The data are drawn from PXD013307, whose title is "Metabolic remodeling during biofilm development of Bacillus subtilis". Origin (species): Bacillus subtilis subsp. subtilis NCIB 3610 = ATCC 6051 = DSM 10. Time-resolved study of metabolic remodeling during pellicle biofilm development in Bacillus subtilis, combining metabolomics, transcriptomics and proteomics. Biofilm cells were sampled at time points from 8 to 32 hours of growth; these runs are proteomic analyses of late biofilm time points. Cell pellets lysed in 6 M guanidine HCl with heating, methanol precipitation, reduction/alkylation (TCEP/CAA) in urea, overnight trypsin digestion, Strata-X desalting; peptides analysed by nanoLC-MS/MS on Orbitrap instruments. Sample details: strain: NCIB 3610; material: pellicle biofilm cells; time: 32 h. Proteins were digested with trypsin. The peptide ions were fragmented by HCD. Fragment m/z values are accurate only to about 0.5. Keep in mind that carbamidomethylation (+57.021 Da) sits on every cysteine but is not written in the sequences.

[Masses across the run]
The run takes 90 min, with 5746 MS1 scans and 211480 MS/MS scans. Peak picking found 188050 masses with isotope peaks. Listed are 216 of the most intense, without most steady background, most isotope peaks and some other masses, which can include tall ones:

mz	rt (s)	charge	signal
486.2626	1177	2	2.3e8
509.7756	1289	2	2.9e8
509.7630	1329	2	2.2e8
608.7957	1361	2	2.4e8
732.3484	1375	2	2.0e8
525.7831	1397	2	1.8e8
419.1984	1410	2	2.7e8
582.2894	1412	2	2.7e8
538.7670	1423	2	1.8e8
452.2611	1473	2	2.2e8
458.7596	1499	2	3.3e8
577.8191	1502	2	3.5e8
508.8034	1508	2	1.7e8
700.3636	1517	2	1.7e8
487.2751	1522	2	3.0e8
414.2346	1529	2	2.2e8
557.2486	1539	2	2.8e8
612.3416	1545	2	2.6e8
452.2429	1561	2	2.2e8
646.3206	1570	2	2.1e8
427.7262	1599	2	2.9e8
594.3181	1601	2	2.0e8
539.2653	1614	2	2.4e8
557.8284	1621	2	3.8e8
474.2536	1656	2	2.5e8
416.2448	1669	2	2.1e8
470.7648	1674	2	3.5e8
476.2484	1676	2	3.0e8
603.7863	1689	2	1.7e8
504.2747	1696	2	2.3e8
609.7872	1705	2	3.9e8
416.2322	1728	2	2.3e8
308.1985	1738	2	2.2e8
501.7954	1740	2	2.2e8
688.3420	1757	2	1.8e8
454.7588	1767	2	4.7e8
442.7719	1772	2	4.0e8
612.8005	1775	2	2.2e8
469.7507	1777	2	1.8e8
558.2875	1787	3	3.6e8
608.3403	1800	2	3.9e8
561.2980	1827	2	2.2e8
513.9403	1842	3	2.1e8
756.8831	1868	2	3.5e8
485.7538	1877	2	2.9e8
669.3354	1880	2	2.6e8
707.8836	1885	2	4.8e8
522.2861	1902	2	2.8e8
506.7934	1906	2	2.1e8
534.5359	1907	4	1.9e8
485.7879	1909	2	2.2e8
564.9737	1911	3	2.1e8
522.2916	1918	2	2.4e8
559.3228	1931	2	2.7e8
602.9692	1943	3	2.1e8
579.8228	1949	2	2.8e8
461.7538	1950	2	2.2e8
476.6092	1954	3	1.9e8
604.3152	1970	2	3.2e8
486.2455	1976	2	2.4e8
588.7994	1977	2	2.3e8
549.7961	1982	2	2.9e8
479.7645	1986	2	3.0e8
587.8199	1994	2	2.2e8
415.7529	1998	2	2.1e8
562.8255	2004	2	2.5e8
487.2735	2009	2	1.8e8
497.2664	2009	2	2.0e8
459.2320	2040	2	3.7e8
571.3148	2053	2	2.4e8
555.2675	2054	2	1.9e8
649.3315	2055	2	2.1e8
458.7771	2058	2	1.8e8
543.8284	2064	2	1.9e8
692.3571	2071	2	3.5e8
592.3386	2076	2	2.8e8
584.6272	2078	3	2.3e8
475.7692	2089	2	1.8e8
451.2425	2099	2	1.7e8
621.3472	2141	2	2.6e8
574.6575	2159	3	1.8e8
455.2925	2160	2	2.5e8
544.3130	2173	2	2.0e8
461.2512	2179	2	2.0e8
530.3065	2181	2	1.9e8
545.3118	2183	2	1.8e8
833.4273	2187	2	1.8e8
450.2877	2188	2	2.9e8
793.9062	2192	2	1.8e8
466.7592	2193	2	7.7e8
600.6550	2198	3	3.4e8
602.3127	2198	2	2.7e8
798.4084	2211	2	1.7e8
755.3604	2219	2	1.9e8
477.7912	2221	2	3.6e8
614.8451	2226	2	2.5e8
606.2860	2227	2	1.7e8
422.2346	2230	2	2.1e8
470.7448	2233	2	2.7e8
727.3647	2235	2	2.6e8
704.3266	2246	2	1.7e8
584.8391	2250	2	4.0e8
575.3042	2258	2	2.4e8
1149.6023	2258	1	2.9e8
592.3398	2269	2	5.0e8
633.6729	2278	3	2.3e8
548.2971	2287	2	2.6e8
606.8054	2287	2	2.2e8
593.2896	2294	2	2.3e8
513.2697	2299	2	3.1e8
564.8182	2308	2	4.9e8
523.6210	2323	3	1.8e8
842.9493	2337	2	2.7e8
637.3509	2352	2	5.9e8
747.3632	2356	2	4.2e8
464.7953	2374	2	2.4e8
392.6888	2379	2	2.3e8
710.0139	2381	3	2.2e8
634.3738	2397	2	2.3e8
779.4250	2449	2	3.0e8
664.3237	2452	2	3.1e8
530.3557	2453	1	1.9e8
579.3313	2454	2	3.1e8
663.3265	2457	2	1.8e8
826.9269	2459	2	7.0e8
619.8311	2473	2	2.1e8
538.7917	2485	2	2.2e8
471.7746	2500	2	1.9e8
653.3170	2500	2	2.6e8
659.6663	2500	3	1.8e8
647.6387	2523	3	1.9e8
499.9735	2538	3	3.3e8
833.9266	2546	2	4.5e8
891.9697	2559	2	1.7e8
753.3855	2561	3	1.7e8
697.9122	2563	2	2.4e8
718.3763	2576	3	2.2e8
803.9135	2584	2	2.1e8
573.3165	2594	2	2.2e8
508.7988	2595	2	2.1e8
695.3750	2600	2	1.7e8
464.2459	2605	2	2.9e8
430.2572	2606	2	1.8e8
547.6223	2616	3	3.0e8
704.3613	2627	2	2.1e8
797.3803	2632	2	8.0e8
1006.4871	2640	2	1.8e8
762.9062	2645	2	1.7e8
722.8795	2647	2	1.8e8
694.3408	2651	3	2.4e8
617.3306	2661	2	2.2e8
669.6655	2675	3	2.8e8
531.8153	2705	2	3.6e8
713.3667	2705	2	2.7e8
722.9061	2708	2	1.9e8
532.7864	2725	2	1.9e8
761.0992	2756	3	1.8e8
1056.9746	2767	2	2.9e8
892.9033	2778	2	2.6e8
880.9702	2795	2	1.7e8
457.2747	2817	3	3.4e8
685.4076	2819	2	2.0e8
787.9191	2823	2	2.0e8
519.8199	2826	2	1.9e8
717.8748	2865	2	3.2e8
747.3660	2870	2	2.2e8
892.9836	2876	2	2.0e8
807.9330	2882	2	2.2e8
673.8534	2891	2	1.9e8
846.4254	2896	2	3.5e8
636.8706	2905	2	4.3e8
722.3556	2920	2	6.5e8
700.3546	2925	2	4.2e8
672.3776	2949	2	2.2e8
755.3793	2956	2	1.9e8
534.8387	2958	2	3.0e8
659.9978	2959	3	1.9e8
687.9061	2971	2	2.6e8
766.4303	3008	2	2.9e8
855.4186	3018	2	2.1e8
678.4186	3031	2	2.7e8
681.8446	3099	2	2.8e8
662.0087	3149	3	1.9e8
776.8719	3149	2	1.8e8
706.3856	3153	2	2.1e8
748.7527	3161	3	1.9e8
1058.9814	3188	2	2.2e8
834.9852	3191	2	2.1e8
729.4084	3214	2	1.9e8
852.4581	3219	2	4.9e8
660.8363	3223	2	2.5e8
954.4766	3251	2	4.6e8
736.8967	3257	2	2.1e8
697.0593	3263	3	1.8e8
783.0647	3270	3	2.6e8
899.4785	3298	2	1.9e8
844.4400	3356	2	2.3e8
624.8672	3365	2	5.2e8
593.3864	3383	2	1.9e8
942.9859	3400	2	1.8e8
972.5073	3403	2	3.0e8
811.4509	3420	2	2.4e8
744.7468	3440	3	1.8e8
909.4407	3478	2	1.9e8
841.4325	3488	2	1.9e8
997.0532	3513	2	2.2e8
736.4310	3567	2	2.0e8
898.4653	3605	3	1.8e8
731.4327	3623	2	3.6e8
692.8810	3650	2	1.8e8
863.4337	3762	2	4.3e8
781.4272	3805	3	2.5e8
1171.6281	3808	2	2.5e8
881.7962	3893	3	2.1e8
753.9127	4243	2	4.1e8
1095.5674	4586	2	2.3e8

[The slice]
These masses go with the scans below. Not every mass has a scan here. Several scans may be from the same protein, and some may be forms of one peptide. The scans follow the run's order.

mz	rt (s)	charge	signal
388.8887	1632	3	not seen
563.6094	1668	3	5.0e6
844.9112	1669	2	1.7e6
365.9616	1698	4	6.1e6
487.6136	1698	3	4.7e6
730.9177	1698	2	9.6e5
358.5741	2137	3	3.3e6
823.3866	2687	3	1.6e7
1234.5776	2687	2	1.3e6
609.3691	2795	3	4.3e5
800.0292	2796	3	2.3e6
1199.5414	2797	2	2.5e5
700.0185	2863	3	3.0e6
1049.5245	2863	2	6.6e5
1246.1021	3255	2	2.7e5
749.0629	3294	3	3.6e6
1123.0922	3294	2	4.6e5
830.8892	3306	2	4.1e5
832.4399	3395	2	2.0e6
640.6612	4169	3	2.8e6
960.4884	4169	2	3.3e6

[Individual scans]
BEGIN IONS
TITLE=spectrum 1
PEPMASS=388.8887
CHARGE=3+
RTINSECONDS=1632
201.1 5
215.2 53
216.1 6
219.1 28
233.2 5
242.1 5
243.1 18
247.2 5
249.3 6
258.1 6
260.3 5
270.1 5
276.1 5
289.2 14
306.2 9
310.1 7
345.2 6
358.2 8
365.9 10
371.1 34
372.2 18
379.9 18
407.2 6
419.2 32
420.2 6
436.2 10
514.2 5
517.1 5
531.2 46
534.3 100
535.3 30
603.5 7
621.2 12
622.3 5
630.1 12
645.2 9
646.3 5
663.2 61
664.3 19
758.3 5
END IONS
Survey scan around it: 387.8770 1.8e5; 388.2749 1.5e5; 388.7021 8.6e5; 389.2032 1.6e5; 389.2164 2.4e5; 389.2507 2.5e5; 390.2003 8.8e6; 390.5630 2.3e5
Leading candidate: RLTYSHFLK
Conf.: firm
From: tRNA (guanine-N(7)-)-methyltransferase (trmB, O34522)
Explained peaks:
y2: 260.3
y3: 407.2
b2: 270.1
b3: 371.1
b4: 534.3
b5: 621.2
b6: 758.3
b6²⁺: 379.9
y2-NH3: 243.1
b4 13C: 535.3
b5 13C: 622.3

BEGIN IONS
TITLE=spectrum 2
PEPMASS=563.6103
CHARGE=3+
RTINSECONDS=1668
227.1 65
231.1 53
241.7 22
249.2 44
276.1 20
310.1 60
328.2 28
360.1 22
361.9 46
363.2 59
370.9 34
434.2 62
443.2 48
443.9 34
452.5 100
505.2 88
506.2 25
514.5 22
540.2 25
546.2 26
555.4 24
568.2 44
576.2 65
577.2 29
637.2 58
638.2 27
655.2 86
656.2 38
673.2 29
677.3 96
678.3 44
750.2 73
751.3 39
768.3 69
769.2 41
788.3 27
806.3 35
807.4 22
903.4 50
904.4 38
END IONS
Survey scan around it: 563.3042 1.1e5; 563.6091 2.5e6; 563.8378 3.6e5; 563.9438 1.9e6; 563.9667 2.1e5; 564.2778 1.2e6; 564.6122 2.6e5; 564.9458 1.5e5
Leading candidate: EFTAHSIPETAAASEK
Conf.: firm
From: Chromosome-anchoring protein RacA (racA, P45870)
Explained peaks:
y2: 276.1
y3: 363.2
y4: 434.2
y5: 505.2
y6: 576.2
y7: 677.3
y8: 806.3
y9: 903.4
y9²⁺: 452.5
b6: 673.2
y8-H2O: 788.3
b3-H2O: 360.1
b5-H2O: 568.2
b7-H2O: 768.3
a2: 249.2
y5 13C: 506.2
y6 13C: 577.2
y7 13C: 678.3
b7-H2O 13C: 769.2
y8 13C: 807.4

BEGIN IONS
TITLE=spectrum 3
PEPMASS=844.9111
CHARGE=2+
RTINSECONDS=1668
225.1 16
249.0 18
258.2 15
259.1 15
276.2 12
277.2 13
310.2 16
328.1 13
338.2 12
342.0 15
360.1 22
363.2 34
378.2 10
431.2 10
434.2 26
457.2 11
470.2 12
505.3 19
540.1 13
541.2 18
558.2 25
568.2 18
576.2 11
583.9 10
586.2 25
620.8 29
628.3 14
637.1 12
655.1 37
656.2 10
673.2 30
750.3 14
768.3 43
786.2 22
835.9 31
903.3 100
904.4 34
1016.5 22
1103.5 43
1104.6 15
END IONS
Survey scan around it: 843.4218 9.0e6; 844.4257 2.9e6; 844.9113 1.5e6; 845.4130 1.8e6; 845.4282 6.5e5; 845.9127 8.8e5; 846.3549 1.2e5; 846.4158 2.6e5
The same neutral mass as scan 2, in a different charge state and at about the same time. The peaks in common include scan 2's b6, y2, y3, y4, y5, y6 and y9.
Leading candidate: EFTAHSIPETAAASEK
Conf.: firm
From: Chromosome-anchoring protein RacA (racA, P45870)
Explained peaks:
y2: 276.2
y3: 363.2
y4: 434.2
y5: 505.3
y6: 576.2
y9: 903.3
y10: 1016.5
y11: 1103.5
y12²⁺: 620.8
b3: 378.2
b5: 586.2
b6: 673.2
b7: 786.2
b12²⁺: 628.3
y2-H2O: 258.2
b3-H2O: 360.1
b4-H2O: 431.2
b5-H2O: 568.2
b7-H2O: 768.3
a2: 249.0
a5 or y6-H2O: 558.2
precursor-H2O²⁺: 835.9
y9 13C: 904.4
y11 13C: 1104.6

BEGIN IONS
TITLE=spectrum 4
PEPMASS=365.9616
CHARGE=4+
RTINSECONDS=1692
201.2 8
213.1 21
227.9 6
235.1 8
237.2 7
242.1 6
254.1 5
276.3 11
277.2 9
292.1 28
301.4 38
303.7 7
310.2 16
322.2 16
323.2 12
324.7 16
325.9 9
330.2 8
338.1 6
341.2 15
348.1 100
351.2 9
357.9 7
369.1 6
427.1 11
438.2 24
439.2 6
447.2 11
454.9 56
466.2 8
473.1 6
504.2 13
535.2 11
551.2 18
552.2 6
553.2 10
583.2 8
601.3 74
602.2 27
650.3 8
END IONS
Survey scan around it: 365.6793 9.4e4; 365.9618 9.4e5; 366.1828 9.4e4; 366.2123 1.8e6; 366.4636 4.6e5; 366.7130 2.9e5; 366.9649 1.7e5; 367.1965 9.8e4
Leading candidate: VIKPDPPIPGHYK
Conf.: firm
From: Dihydroneopterin aldolase (folB, P28823)
Explained peaks:
y2: 310.2
y3: 447.2
y4: 504.2
y5: 601.3
y5²⁺: 301.4
y6²⁺: 357.9
y8²⁺: 454.9
b2: 213.1
b3: 341.2
b4: 438.2
b5: 553.2
b6: 650.3
y2-H2O: 292.1
y5-H2O: 583.2
b4 13C: 439.2
y5 13C: 602.2

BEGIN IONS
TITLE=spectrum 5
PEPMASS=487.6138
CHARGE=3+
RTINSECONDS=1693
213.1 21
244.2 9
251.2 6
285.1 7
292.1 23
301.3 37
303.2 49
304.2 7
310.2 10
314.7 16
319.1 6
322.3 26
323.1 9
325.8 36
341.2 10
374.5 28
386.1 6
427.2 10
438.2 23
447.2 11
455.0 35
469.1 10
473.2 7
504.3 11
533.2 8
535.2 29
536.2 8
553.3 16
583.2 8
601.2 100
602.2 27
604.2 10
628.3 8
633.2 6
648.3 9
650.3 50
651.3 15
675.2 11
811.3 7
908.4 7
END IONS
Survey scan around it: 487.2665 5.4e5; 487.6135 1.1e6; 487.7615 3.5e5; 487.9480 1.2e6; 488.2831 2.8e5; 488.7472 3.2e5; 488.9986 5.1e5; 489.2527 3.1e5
The same neutral mass as scan 4, in a different charge state and at about the same time. The peaks in common include that scan's b5, b6, y2, y3, y4, y5, y5²⁺ and y8²⁺.
Leading candidate: VIKPDPPIPGHYK
Conf.: firm
From: Dihydroneopterin aldolase (folB, P28823)
Explained peaks:
y2: 310.2
y3: 447.2
y4: 504.3
y5: 601.2
y5²⁺: 301.3
y7: 811.3
y8: 908.4
y8²⁺: 455.0
b2: 213.1
b3: 341.2
b4: 438.2
b5: 553.3
b6: 650.3
b6²⁺: 325.8
y2-H2O: 292.1
y5-H2O: 583.2
b5-H2O: 535.2
b7²⁺ or y10³⁺: 374.5
y5 13C: 602.2
b6 13C: 651.3

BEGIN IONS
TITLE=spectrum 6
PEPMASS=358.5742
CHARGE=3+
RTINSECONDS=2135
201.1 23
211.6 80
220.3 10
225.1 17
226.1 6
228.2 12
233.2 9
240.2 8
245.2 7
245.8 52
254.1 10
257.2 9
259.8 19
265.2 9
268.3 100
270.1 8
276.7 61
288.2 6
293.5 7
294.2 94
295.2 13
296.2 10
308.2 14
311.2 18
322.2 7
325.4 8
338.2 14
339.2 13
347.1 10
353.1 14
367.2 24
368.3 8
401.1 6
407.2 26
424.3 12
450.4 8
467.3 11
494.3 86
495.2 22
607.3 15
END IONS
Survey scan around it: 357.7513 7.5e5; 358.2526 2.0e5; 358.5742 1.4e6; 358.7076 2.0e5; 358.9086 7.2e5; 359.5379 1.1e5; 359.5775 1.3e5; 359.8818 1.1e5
Leading candidate: KKPLLSLFK
Conf.: fair
From: Chromosome-anchoring protein RacA (racA, P45870), if the peptide is right
Explained peaks:
y2: 294.2
y3: 407.2
y4: 494.3
y5: 607.3
b2: 257.2
b4: 467.3
b2-NH3: 240.2
y4 13C: 495.2

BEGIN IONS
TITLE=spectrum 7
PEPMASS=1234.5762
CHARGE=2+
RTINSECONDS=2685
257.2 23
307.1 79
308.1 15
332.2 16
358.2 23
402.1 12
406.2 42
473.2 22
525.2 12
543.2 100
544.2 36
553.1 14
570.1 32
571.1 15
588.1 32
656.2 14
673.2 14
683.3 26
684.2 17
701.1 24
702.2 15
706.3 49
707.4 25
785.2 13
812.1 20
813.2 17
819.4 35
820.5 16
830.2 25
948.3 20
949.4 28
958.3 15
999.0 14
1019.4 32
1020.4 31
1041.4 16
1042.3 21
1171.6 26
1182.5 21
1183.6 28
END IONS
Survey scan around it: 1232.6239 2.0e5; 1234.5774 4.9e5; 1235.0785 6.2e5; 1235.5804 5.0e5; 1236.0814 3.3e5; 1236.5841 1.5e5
Leading candidate: AGQTDDLEQTINYAELYHVCK
Conf.: firm
From: Dihydroneopterin aldolase (folB, P28823)
Explained peaks:
y2: 307.1
y3: 406.2
y4: 543.2
y5: 706.3
y6: 819.4
y7: 948.3
y8: 1019.4
y9: 1182.5
b3: 257.2
b4: 358.2
b5: 473.2
b6: 588.1
b7: 701.1
b8: 830.2
b9: 958.3
y4-H2O: 525.2
b6-H2O: 570.1
b7-H2O: 683.3
b8-H2O: 812.1
b10-H2O: 1041.4
b10-NH3: 1042.3
a7: 673.2
y4 13C: 544.2
y5 13C: 707.4
y6 13C: 820.5

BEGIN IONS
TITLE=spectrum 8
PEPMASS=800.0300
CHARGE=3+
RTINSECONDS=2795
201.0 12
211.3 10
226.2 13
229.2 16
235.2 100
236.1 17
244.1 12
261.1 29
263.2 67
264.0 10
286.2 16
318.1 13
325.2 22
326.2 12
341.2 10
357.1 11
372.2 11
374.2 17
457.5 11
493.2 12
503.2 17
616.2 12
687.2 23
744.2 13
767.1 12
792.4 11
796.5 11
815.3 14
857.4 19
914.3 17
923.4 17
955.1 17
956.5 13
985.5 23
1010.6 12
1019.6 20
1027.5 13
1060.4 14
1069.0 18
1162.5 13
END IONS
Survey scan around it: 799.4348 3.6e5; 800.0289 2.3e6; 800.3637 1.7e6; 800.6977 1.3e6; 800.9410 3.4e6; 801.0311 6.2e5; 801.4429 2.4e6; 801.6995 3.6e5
Leading candidate: VYVEGMEFYGYHGVFTEENK
Conf.: good
From: Dihydroneopterin aldolase (folB, P28823)
Explained peaks:
y2: 261.1
y8: 923.4
y9: 1060.4
b2: 263.2
y2-NH3: 244.1
y3-H2O: 372.2
a2: 235.2

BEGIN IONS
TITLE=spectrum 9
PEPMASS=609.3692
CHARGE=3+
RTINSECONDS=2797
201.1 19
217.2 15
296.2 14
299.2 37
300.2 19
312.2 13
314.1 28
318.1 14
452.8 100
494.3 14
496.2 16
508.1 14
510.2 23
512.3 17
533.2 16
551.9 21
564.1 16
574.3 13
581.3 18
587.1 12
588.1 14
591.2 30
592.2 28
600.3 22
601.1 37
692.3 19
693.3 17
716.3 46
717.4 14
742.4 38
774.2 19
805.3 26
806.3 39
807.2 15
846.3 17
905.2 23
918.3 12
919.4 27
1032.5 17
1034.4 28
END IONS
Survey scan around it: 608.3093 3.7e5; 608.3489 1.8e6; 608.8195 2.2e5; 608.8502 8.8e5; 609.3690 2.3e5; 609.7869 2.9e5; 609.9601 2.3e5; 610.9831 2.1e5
Leading candidate: KGNVIPFILKPITTER
Conf.: tentative
From: Phage-like element PBSX protein XkdN (xkdN, P54333), if the peptide is right
Explained peaks:
y6: 716.3
b5: 512.3
b5-H2O: 494.3
b6-H2O: 591.2
a6: 581.3
y6 13C: 717.4

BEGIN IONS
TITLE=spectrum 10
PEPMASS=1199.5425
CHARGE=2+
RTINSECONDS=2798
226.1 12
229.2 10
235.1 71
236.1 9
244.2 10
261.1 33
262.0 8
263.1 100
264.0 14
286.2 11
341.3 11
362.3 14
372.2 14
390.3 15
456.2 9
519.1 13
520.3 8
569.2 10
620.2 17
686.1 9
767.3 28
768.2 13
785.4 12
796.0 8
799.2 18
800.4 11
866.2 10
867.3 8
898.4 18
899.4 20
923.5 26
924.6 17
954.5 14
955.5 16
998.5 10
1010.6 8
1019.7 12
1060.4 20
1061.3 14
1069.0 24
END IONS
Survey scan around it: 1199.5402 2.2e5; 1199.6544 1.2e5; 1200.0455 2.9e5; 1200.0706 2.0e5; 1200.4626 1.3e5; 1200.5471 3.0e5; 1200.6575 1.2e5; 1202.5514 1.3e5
The same neutral mass as scan 8, in a different charge state and at about the same time. Recurring here: that scan's b2, y2, y8 and y9.
Leading candidate: VYVEGMEFYGYHGVFTEENK
Conf.: firm
From: Dihydroneopterin aldolase (folB, P28823)
Explained peaks:
y2: 261.1
y3: 390.3
y4: 519.1
y5: 620.2
y6: 767.3
y7: 866.2
y8: 923.5
y9: 1060.4
y13²⁺: 796.0
y16²⁺: 954.5
b2: 263.1
b3: 362.3
b8: 955.5
y3-H2O: 372.2
a2: 235.1
y6 13C: 768.2
y8 13C: 924.6
y9 13C: 1061.3

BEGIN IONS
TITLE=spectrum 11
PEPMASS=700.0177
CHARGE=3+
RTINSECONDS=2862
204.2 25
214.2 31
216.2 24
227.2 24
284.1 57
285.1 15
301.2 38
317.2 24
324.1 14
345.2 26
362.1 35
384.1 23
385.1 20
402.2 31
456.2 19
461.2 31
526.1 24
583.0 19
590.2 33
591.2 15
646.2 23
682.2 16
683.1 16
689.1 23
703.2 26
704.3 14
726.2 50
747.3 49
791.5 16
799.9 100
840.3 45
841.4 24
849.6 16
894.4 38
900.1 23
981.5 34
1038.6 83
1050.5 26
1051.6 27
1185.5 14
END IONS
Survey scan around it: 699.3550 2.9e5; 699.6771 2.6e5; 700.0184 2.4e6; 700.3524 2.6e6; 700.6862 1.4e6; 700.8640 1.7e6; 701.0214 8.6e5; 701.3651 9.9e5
Leading candidate: WNTVFGNDNPIHIEVGTGK
Conf.: firm
From: tRNA (guanine-N(7)-)-methyltransferase (trmB, O34522)
Explained peaks:
y2: 204.2
y4: 362.1
y5: 461.2
y6: 590.2
y7: 703.2
y8: 840.3
y10: 1050.5
y10²⁺: 526.1
y11²⁺: 583.0
y14²⁺: 726.2
b2: 301.2
b3: 402.2
b2-NH3: 284.1
b3-H2O: 384.1
y4-NH3 or y10-H2O³⁺: 345.2
y6 13C: 591.2
y7 13C: 704.3
y8 13C: 841.4

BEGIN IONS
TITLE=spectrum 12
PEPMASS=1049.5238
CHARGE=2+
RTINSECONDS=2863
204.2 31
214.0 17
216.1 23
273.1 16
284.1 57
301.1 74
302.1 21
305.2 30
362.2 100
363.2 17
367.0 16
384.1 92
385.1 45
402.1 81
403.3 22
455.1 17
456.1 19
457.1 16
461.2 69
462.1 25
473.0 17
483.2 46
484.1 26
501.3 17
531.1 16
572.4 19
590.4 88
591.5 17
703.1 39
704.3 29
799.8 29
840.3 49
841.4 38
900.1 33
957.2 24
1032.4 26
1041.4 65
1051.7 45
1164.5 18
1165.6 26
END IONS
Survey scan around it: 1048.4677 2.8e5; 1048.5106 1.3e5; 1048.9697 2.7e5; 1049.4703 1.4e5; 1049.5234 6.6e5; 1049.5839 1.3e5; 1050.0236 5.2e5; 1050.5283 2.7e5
Same neutral mass as scan 11, at another charge and at about the same time. Recurring here: that scan's b2, b3, y2, y4, y5, y6, y7 and y8.
Leading candidate: WNTVFGNDNPIHIEVGTGK
Conf.: firm
From: tRNA (guanine-N(7)-)-methyltransferase (trmB, O34522)
Explained peaks:
y2: 204.2
y3: 305.2
y4: 362.2
y5: 461.2
y6: 590.4
y7: 703.1
y8: 840.3
y11: 1164.5
y15²⁺: 799.8
b2: 301.1
b3: 402.1
b4: 501.3
y6-H2O: 572.4
b2-NH3: 284.1
b3-H2O: 384.1
b4-H2O: 483.2
a2: 273.1
precursor-NH3²⁺: 1041.4
y4 13C: 363.2
b3 13C: 403.3
y5 13C: 462.1
y6 13C: 591.5

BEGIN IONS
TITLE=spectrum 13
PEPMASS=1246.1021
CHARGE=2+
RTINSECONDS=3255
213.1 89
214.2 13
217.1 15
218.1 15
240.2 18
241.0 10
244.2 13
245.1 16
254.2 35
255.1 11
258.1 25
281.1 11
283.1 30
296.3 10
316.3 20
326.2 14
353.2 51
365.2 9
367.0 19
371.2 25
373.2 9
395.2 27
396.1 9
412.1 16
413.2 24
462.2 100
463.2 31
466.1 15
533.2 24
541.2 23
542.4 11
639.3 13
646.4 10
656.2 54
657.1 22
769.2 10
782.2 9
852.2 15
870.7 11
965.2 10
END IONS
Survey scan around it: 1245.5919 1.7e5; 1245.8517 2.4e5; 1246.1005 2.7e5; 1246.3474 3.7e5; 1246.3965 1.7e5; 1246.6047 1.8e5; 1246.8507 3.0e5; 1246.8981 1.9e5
Leading candidate: no reliable match

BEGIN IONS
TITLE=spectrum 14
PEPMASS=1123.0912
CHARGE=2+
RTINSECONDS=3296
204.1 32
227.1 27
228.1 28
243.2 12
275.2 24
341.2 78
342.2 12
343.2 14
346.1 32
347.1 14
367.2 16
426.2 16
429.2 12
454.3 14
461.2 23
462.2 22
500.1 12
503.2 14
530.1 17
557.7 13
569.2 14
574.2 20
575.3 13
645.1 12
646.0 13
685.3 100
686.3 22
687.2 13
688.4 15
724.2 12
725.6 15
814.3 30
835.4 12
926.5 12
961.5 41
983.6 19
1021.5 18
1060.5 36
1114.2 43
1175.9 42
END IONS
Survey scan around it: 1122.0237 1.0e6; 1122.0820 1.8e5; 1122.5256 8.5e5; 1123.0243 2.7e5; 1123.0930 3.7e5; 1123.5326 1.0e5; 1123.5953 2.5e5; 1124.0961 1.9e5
Leading candidate: LLNIDADTLTDVFEPGEVKR
Conf.: good
From: tRNA (guanine-N(7)-)-methyltransferase (trmB, O34522)
Explained peaks:
y6: 685.3
y7: 814.3
y8: 961.5
y9: 1060.5
b2: 227.1
b3: 341.2
b4: 454.3
b5: 569.2
a4: 426.2
precursor-H2O²⁺: 1114.2
y6 13C: 686.3

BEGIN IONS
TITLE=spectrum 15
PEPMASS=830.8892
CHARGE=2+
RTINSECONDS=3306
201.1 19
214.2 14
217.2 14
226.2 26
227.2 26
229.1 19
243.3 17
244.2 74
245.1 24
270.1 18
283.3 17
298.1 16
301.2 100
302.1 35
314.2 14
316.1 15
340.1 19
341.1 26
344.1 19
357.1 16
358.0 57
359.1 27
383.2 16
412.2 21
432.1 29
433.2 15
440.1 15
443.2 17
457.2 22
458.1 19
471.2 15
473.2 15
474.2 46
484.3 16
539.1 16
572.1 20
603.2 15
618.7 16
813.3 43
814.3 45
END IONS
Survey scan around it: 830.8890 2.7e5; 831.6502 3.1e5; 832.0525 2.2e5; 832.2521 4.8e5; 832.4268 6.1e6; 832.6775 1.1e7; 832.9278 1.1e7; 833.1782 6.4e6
Leading candidate: NENVYDLSFFMPGK
Conf.: good
From: Phage-like element PBSX protein XkdN (xkdN, P54333)
Explained peaks:
y3: 301.2
y4: 432.1
y7: 813.3
b2: 244.2
b3: 358.0
b4: 457.2
b3-H2O: 340.1
b3-NH3: 341.1
b4-NH3: 440.1
b5-NH3: 603.2

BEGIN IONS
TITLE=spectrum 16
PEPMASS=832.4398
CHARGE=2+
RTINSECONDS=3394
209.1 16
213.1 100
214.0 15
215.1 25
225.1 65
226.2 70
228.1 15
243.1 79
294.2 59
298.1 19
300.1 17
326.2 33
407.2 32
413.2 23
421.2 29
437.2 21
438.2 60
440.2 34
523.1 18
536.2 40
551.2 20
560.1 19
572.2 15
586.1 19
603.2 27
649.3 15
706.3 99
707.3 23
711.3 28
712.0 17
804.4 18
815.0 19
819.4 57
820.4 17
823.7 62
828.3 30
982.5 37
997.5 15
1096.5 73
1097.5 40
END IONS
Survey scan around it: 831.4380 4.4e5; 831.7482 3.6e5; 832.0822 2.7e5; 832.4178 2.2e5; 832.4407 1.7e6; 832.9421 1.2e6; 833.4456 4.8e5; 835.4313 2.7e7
Leading candidate: QNPDINYIGIELFK
Conf.: firm
From: tRNA (guanine-N(7)-)-methyltransferase (trmB, O34522)
Explained peaks:
y2: 294.2
y3: 407.2
y4: 536.2
y5: 649.3
y6: 706.3
y7: 819.4
y8: 982.5
y9: 1096.5
y12²⁺: 711.3
b2: 243.1
b2-H2O: 225.1
b4-H2O: 437.2
b5-NH3: 551.2
b7-NH3: 828.3
b9-H2O: 997.5
a2: 215.1
precursor-H2O²⁺: 823.7
y6 13C: 707.3
y7 13C: 820.4
y9 13C: 1097.5

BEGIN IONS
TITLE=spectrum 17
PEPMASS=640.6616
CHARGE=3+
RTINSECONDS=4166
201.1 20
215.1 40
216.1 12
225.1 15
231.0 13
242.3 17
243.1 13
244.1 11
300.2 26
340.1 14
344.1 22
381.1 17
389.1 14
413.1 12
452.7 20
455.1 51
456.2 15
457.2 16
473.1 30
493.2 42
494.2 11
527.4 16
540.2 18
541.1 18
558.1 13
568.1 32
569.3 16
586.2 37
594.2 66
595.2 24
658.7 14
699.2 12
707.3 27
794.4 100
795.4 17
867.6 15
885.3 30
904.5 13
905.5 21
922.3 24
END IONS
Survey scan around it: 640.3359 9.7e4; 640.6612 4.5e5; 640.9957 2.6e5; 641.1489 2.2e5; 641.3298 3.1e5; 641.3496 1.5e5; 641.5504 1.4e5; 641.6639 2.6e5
Leading candidate: EIDDILADLQSLTSQMK
Conf.: firm
From: Chromosome-anchoring protein RacA (racA, P45870)
Explained peaks:
y4: 493.2
y5: 594.2
y6: 707.3
y7: 794.4
y8: 922.3
b4: 473.1
b5: 586.2
b6: 699.2
b8: 885.3
y3-NH3: 389.1
y8-H2O²⁺: 452.7
b2-H2O: 225.1
b3-H2O: 340.1
b4-H2O: 455.1
b5-H2O: 568.1
a2: 215.1
b4-H2O 13C: 456.2
y4 13C: 494.2
b5-H2O 13C: 569.3
y5 13C: 595.2
y7 13C: 795.4

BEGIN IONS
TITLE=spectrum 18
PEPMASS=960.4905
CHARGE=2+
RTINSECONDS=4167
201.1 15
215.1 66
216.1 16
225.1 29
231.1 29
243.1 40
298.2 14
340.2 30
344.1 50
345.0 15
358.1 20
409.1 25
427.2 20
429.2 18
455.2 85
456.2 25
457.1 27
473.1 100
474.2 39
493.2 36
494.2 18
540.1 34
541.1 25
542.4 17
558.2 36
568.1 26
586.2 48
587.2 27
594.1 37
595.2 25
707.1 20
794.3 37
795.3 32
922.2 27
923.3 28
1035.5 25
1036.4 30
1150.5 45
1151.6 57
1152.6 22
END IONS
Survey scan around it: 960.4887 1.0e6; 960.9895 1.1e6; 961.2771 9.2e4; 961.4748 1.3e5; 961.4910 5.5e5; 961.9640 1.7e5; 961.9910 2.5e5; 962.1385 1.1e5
The same neutral mass as scan 17, at another charge and at about the same time. Recurring here: that scan's b4, b5, y4, y5, y6 and y7.
Leading candidate: EIDDILADLQSLTSQMK
Conf.: firm
From: Chromosome-anchoring protein RacA (racA, P45870)
Explained peaks:
y4: 493.2
y5: 594.1
y6: 707.1
y7: 794.3
y9: 1035.5
y10: 1150.5
b2: 243.1
b3: 358.1
b4: 473.1
b5: 586.2
b2-H2O: 225.1
b3-H2O: 340.2
b4-H2O: 455.2
b5-H2O: 568.1
a2: 215.1
a5: 558.2
b4-H2O 13C: 456.2
b4 13C: 474.2

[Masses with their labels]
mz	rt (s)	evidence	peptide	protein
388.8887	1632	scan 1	RLTYSHFLK	trmB
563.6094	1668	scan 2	EFTAHSIPETAAASEK	racA
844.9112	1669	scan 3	EFTAHSIPETAAASEK	racA
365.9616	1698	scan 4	VIKPDPPIPGHYK	folB
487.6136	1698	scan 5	VIKPDPPIPGHYK	folB
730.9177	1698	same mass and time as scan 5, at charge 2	VIKPDPPIPGHYK	folB
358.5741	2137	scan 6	KKPLLSLFK (uncertain)	racA, if the peptide is right
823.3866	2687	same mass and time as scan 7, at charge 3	AGQTDDLEQTINYAELYHVCK	folB
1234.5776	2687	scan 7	AGQTDDLEQTINYAELYHVCK	folB
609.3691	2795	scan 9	KGNVIPFILKPITTER (uncertain)	xkdN, if the peptide is right
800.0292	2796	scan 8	VYVEGMEFYGYHGVFTEENK	folB
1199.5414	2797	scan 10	VYVEGMEFYGYHGVFTEENK	folB
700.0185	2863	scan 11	WNTVFGNDNPIHIEVGTGK	trmB
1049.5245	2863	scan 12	WNTVFGNDNPIHIEVGTGK	trmB
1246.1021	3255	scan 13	no label	-
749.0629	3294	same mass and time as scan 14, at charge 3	LLNIDADTLTDVFEPGEVKR	trmB
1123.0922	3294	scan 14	LLNIDADTLTDVFEPGEVKR	trmB
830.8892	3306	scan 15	NENVYDLSFFMPGK	xkdN
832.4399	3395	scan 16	QNPDINYIGIELFK	trmB
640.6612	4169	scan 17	EIDDILADLQSLTSQMK	racA
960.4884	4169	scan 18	EIDDILADLQSLTSQMK	racA

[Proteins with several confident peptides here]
- Scans 1, 11, 12, 14 and 16: 4 peptides of tRNA (guanine-N(7)-)-methyltransferase (trmB, O34522). These scans cover residues 31-49, 59-72, 92-111 and 129-137 of its 213 residues.
- Scans 2, 3, 17 and 18: 2 peptides of Chromosome-anchoring protein RacA (racA, P45870). These scans cover residues 136-168 of its 184 residues. Scan 6 may belong here too.
- Scans 4, 5, 7, 8 and 10: 3 peptides of Dihydroneopterin aldolase (folB, P28823). These scans cover residues 4-23, 41-61 and 97-109 of its 120 residues.